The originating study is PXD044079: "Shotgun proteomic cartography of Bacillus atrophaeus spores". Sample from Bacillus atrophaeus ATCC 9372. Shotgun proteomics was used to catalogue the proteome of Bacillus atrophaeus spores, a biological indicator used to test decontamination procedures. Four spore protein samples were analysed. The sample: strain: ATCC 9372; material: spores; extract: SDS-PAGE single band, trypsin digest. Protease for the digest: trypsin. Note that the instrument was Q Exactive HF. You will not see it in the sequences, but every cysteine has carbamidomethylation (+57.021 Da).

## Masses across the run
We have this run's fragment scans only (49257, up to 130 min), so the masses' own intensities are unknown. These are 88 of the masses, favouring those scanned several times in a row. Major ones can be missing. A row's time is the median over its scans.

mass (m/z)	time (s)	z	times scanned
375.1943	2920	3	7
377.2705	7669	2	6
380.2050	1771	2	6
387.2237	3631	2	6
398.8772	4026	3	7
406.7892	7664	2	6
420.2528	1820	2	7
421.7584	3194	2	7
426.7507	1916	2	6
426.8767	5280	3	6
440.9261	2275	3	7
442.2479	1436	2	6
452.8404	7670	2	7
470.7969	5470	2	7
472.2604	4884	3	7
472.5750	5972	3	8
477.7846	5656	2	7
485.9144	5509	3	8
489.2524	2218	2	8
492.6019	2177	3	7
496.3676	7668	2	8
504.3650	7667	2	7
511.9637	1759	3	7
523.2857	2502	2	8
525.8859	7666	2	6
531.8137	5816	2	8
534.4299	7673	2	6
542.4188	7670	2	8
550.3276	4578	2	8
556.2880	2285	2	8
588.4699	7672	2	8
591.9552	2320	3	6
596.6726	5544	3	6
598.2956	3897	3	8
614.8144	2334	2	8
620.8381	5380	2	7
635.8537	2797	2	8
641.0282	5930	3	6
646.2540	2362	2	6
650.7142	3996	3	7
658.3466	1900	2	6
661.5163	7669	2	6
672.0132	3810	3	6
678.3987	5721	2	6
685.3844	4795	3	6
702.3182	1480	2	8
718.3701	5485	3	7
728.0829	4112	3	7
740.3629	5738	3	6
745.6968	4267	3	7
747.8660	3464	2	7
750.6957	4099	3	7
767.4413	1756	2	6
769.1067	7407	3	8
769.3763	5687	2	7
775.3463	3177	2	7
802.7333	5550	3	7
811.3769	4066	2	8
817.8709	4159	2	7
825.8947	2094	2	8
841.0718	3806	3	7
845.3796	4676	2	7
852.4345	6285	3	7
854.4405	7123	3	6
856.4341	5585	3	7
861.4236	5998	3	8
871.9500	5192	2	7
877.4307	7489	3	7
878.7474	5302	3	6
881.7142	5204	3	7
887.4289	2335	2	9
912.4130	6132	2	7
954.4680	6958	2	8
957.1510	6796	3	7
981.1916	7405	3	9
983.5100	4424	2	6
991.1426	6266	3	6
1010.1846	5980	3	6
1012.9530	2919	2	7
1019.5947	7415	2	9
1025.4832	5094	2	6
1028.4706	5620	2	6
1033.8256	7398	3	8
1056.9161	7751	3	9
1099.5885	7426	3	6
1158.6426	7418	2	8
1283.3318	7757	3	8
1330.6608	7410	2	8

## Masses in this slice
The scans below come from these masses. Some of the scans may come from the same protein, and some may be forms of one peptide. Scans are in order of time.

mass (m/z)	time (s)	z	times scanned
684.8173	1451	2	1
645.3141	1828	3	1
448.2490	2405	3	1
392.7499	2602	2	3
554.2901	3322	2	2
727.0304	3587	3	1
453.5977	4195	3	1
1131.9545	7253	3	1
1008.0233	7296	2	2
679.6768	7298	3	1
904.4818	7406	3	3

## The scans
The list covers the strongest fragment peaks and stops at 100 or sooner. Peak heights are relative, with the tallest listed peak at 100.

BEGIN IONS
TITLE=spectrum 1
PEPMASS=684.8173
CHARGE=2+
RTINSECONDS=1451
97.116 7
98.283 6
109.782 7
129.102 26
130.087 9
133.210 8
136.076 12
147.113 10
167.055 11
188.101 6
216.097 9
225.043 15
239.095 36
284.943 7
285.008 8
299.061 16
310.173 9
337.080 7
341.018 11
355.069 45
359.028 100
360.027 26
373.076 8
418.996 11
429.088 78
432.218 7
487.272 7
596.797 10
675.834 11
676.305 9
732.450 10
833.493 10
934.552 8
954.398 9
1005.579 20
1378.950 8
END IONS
Proposed peptide: KANTDDVDEAYK 90%
Protein: Aldehyde dehydrogenase (BATR1942_01265, A0ABM5LTM7)
Peak labels: 147.113 [y1], 310.173 [y2], 954.398 [y8], 129.102 [y1-H2O], 130.087 [y1-NH3], 676.305 [precursor-NH3(2+)], 136.076 [imm(Y)]

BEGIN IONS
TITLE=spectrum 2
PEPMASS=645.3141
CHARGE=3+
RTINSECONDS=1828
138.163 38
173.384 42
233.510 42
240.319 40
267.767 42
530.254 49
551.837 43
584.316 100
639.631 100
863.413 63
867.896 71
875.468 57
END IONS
Proposed peptide: KANTDDVDEAYKSAAHAK 60%
Protein: Aldehyde dehydrogenase (BATR1942_01265, A0ABM5LTM7), if the peptide is right
Peak labels: 584.316 [y6], 875.468 [y8], 867.896 [y16(2+)], 530.254 [b5], 639.631 [precursor-NH3(3+)]

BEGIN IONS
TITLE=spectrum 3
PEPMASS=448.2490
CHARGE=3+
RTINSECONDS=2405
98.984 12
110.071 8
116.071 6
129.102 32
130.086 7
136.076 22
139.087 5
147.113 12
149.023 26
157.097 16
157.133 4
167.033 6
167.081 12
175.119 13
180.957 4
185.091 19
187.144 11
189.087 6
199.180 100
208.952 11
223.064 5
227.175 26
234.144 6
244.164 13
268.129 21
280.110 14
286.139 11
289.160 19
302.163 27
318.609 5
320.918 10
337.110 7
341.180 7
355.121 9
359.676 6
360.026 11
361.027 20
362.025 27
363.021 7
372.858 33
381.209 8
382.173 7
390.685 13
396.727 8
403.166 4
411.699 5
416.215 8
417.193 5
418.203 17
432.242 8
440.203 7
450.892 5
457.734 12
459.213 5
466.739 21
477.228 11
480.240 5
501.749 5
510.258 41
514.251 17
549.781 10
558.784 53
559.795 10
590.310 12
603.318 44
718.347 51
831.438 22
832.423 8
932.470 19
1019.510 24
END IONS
Proposed peptide: ILPSTIDGKENR 99%
Protein: Aldehyde dehydrogenase (BATR1942_01265, A0ABM5LTM7)
Peak labels: 175.119 [y1], 289.160 [y2], 418.203 [y3], 603.318 [y5], 302.163 [y5(2+)], 718.347 [y6], 359.676 [y6(2+)], 831.438 [y7], 416.215 [y7(2+)], 932.470 [y8], 466.739 [y8(2+)], 1019.510 [y9], 510.258 [y9(2+)], 558.784 [y10(2+)], 372.858 [y10(3+)], 227.175 [b2], 457.734 [y8-H2O(2+)], 501.749 [y9-NH3(2+)], 549.781 [y10-H2O(2+)], 199.180 [a2], 157.097 [int PS-CO], 167.081 [int PS-H2O], 185.091 [int PS], 189.087 [int ST], 268.129 [int PST-H2O], 286.139 [int PST], 514.251 [int PSTID]

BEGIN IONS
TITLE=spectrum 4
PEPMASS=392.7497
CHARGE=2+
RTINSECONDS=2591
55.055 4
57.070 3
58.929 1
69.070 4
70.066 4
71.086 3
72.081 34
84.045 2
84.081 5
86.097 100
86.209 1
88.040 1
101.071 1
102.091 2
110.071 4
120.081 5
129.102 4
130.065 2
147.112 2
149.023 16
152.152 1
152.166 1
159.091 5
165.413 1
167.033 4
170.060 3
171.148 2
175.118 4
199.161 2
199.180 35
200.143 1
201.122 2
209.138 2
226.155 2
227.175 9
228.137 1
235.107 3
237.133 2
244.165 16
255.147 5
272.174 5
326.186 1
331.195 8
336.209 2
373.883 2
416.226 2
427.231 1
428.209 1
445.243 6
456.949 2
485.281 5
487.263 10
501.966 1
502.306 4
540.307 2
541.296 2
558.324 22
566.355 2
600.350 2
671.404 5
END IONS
Proposed peptide: ILINSPK 99%
Protein: 2,3-bisphosphoglycerate-independent phosphoglycerate mutase (gpmI, A0ABN3ZDW6)
Peak labels: 147.112 [y1], 244.165 [y2], 331.195 [y3], 445.243 [y4], 558.324 [y5], 671.404 [y6], 336.209 [y6(2+)], 227.175 [b2], 129.102 [y1-H2O], 226.155 [y2-H2O], 427.231 [y4-H2O], 428.209 [y4-NH3], 540.307 [y5-H2O], 541.296 [y5-NH3], 199.180 [a2], 70.066 [imm(P)], 84.081 [imm(K-NH3)], 86.097 [imm(L/I)]

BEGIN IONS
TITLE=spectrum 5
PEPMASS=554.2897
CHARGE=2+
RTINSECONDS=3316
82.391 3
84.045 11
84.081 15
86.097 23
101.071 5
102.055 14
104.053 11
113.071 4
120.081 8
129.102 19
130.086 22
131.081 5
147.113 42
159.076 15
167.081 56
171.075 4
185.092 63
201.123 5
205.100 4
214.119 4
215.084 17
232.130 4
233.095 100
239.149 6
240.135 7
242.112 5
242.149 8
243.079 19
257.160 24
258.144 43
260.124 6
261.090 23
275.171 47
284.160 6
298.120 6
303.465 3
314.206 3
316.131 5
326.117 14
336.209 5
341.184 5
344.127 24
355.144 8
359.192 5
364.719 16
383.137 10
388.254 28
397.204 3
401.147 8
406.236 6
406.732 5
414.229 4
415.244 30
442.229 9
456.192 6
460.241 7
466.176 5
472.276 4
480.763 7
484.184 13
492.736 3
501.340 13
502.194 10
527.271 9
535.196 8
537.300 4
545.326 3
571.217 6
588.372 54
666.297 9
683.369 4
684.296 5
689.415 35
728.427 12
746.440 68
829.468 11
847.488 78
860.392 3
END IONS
Proposed peptide: EMTGTSLIQK 99%
Protein: 2,3-bisphosphoglycerate-independent phosphoglycerate mutase (gpmI, A0ABN3ZDW6)
Peak labels: 147.113 [y1], 275.171 [y2], 388.254 [y3], 501.340 [y4], 588.372 [y5], 689.415 [y6], 746.440 [y7], 847.488 [y8], 261.090 [b2], 129.102 [y1-H2O], 130.086 [y1-NH3], 257.160 [y2-H2O], 258.144 [y2-NH3], 336.209 [y6-H2O(2+)], 728.427 [y7-H2O], 364.719 [y7-H2O(2+)], 829.468 [y8-H2O], 415.244 [y8-H2O(2+)], 480.763 [y9-H2O(2+)], 243.079 [b2-H2O], 344.127 [b3-H2O], 401.147 [b4-H2O], 502.194 [b5-H2O], 102.055 [a1], 233.095 [a2], 131.081 [int TG-CO], 159.076 [int TG], 201.123 [int SL], 242.112 [int TGT-H2O], 242.149 [int IQ], 260.124 [int TGT], 314.206 [int SLI], 359.192 [int GTSL], 84.045 [imm(E-H2O)], 84.081 [imm(K-NH3)], 86.097 [imm(L/I)], 101.071 [imm(Q)], 104.053 [imm(M)]

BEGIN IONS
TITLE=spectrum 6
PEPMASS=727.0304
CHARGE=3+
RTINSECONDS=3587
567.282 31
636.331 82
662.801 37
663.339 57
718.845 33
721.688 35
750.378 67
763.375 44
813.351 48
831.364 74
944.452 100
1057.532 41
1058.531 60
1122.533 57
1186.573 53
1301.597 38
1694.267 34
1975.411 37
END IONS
Proposed peptide: WREGAGSSLLEDKNPYTQK 90%
Protein: Aldehyde dehydrogenase (BATR1942_01265, A0ABM5LTM7)
Peak labels: 636.331 [y5], 750.378 [y6], 1122.533 [y9], 831.364 [b8], 944.452 [b9], 1057.532 [b10], 1186.573 [b11], 1301.597 [b12], 813.351 [b8-H2O], 763.375 [b14-H2O(2+)]

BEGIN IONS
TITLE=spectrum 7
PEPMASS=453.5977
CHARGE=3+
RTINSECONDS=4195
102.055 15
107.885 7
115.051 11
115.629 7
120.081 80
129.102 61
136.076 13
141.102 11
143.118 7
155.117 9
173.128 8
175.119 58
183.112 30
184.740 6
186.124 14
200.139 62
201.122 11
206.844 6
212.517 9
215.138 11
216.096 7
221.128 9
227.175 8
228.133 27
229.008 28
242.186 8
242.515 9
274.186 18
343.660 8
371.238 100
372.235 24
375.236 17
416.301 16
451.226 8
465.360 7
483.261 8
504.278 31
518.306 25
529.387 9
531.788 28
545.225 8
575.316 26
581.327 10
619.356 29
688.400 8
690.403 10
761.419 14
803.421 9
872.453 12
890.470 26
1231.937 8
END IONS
Proposed peptide: NIIKEAATFPVR 99%
Protein: Aldehyde dehydrogenase (BATR1942_01265, A0ABM5LTM7)
Peak labels: 175.119 [y1], 274.186 [y2], 371.238 [y3], 186.124 [y3(2+)], 518.306 [y4], 619.356 [y5], 761.419 [y7], 890.470 [y8], 228.133 [b2], 872.453 [y8-H2O], 581.327 [b5-NH3], 200.139 [a2], 227.175 [int II], 242.186 [int IK], 102.055 [imm(E)], 120.081 [imm(F)]

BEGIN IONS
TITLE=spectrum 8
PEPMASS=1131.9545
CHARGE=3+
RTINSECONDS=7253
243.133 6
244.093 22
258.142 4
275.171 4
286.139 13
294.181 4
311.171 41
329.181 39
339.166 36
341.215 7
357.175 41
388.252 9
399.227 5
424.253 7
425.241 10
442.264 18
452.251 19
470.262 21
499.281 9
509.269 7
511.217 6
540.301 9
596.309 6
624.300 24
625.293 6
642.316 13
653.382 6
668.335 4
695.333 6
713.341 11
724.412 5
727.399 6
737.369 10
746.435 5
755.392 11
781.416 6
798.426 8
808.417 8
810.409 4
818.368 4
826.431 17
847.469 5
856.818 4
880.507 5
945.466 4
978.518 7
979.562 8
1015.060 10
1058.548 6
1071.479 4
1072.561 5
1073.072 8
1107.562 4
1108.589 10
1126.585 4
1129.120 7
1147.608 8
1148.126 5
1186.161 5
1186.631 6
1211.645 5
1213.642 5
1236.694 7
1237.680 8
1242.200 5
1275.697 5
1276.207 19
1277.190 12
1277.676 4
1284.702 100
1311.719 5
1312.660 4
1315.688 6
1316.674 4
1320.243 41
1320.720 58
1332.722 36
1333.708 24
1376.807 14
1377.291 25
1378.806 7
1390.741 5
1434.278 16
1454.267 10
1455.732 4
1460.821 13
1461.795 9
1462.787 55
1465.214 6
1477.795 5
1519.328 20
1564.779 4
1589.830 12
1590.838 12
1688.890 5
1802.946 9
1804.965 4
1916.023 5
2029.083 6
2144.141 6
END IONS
Against scan 5, this peptide measures about 2286.28 Da heavier. The peaks in common include scan 5's y2, y3, y7 and y8.
Proposed peptide: EGGILGDLAPTLLDLLNVEKPKEMTGTSLIQK 99%
Protein: 2,3-bisphosphoglycerate-independent phosphoglycerate mutase (gpmI, A0ABN3ZDW6)
Peak labels: 275.171 [y2], 388.252 [y3], 746.435 [y7], 847.469 [y8], 424.253 [y8(2+)], 978.518 [y9], 1107.562 [y10], 1332.722 [y12], 1460.821 [y13], 1589.830 [y14], 1802.946 [y16], 1916.023 [y17], 2029.083 [y18], 1015.060 [y18(2+)], 2144.141 [y19], 1072.561 [y19(2+)], 1129.120 [y20(2+)], 1284.702 [y23(2+)], 1320.243 [y24(2+)], 1376.807 [y25(2+)], 1434.278 [y26(2+)], 1462.787 [y27(2+)], 1519.328 [y28(2+)], 244.093 [b3], 357.175 [b4], 470.262 [b5], 642.316 [b7], 755.392 [b8], 826.431 [b9], 1804.965 [b18], 258.142 [y2-NH3], 1315.688 [y12-NH3], 1275.697 [y23-H2O(2+)], 1276.207 [y23-NH3(2+)], 1311.719 [y24-NH3(2+)], 1454.267 [y27-NH3(2+)], 339.166 [b4-H2O], 452.251 [b5-H2O], 509.269 [b6-H2O], 624.300 [b7-H2O], 737.369 [b8-H2O], 808.417 [b9-H2O], 1688.890 [b17-NH3], 329.181 [a4], 442.264 [a5], 798.426 [a9], 286.139 [int LGD], 341.215 [int LLN], 540.301 [int PTLLD], 653.382 [int PTLLDL], 1073.072 [y19(2+) 13C], 1590.838 [y14 13C]

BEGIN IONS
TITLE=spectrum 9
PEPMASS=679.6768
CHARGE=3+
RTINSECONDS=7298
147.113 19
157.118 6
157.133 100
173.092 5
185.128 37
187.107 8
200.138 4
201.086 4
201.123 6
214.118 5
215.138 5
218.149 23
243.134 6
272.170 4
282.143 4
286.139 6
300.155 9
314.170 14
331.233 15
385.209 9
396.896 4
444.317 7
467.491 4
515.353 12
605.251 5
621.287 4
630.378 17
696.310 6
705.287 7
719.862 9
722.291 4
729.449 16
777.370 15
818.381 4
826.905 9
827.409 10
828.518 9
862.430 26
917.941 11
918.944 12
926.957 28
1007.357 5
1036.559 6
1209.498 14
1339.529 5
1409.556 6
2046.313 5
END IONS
Proposed peptide: AIEAVDECLGEVVDAIIAK plus a sodium ion in place of a proton (+21.982 Da), site not determined 90%
Protein: 2,3-bisphosphoglycerate-independent phosphoglycerate mutase (gpmI, A0ABN3ZDW6)
Peak labels: 147.113 [y1], 218.149 [y2], 331.233 [y3], 444.317 [y4], 515.353 [y5], 630.378 [y6], 729.449 [y7], 828.518 [y8], 1036.559 [y10], 719.862 [y13(2+)], 777.370 [y14(2+)], 826.905 [y15(2+)], 862.430 [y16(2+)], 926.957 [y17(2+)], 185.128 [b2], 314.170 [b3], 385.209 [b4], 1209.498 [b11], 200.138 [y2-H2O], 201.123 [y2-NH3], 917.941 [y17-H2O(2+)], 157.133 [a2], 173.092 [int EA-CO], 201.086 [int EA], 215.138 [int IE-CO], 243.134 [int IE], 282.143 [int EAV-H2O], 286.139 [int AVD], 300.155 [int EAV], 827.409 [y15(2+) 13C]

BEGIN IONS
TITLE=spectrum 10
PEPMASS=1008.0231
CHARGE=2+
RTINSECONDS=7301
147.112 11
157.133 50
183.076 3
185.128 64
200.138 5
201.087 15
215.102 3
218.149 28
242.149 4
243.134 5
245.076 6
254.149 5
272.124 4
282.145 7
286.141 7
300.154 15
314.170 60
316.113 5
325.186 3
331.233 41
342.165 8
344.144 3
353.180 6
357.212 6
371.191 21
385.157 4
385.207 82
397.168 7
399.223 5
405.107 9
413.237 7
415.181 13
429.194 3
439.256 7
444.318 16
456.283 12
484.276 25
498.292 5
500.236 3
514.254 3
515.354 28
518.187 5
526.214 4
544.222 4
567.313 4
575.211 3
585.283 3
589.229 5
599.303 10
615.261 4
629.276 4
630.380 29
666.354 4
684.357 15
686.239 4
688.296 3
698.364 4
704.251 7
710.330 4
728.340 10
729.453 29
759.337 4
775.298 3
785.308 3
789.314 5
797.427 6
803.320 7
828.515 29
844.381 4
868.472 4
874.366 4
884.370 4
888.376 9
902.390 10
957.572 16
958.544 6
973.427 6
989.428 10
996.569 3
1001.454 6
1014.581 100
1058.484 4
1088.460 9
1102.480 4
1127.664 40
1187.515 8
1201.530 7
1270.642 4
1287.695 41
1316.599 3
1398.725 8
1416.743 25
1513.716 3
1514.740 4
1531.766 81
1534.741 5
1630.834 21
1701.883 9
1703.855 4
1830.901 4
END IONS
Against scan 9, the neutral mass is about 21.98 Da lighter. Recurring here: scan 9's y1, y2, y3, y4, y5, y6, y7 and y8. Shifted by that mass: that scan's b11 to 1187.515, y10 to 1014.581.
Proposed peptide: AIEAVDECLGEVVDAIIAK 99%
Protein: 2,3-bisphosphoglycerate-independent phosphoglycerate mutase (gpmI, A0ABN3ZDW6)
Peak labels: 147.112 [y1], 218.149 [y2], 331.233 [y3], 444.318 [y4], 515.354 [y5], 630.380 [y6], 729.453 [y7], 828.515 [y8], 1014.581 [y10], 1127.664 [y11], 1287.695 [y12], 1416.743 [y13], 1531.766 [y14], 1630.834 [y15], 1701.883 [y16], 1830.901 [y17], 185.128 [b2], 314.170 [b3], 385.207 [b4], 484.276 [b5], 599.303 [b6], 728.340 [b7], 888.376 [b8], 1001.454 [b9], 1058.484 [b10], 1187.515 [b11], 200.138 [y2-H2O], 996.569 [y10-H2O], 1398.725 [y13-H2O], 1514.740 [y14-NH3], 710.330 [b7-H2O], 157.133 [a2], 357.212 [a4], 456.283 [a5], 183.076 [int EA-H2O], 201.087 [int EA], 215.102 [int VD], 243.134 [int IE], 245.076 [int DE], 282.145 [int EAV-H2O], 286.141 [int AVD], 300.154 [int EAV], 344.144 [int VDE], 399.223 [int LGEV], 405.107 [int DEC], 413.237 [int IEAV], 415.181 [int EAVD], 518.187 [int DECL]

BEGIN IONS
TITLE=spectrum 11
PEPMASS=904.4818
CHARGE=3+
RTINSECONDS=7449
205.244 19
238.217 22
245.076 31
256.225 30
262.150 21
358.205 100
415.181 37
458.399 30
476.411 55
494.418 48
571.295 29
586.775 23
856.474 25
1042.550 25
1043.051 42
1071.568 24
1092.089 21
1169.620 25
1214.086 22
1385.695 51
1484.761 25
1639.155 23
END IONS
Proposed peptide: none found
Some peaks fit a peptide that may have been co-isolated: GIDELVEMILLVSEVEELKANPNR (3+), giving 415.181 [b4], 571.295 [y5], 1169.620 [y10], 1385.695 [y12], 1484.761 [y13]

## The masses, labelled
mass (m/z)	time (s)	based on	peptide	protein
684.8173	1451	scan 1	KANTDDVDEAYK	Aldehyde dehydrogenase (A0ABM5LTM7)
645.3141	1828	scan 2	KANTDDVDEAYKSAAHAK (uncertain)	Aldehyde dehydrogenase (A0ABM5LTM7), if the peptide is right
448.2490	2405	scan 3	ILPSTIDGKENR	Aldehyde dehydrogenase (A0ABM5LTM7)
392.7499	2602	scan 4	ILINSPK	gpmI
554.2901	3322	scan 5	EMTGTSLIQK	gpmI
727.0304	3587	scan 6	WREGAGSSLLEDKNPYTQK	Aldehyde dehydrogenase (A0ABM5LTM7)
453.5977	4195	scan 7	NIIKEAATFPVR	Aldehyde dehydrogenase (A0ABM5LTM7)
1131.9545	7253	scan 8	EGGILGDLAPTLLDLLNVEKPKEMTGTSLIQK	gpmI
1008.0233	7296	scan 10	AIEAVDECLGEVVDAIIAK	gpmI
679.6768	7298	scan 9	AIEAVDECLGEVVDAIIAK with a sodium ion in place of a proton (+21.982 Da); the site is not settled	gpmI
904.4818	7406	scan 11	unassigned	-

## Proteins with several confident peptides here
- Scans 1, 3, 6 and 7: 4 peptides of Aldehyde dehydrogenase (BATR1942_01265, A0ABM5LTM7). These scans cover residues 16-34, 41-52, 111-122 and 127-138 of its 485 residues. Scan 2 may belong here too.
- Scans 4, 5, 8, 9 and 10: 4 peptides of 2,3-bisphosphoglycerate-independent phosphoglycerate mutase (gpmI, A0ABN3ZDW6). These scans cover residues 358-364, 417-435 and 480-511 of its 511 residues.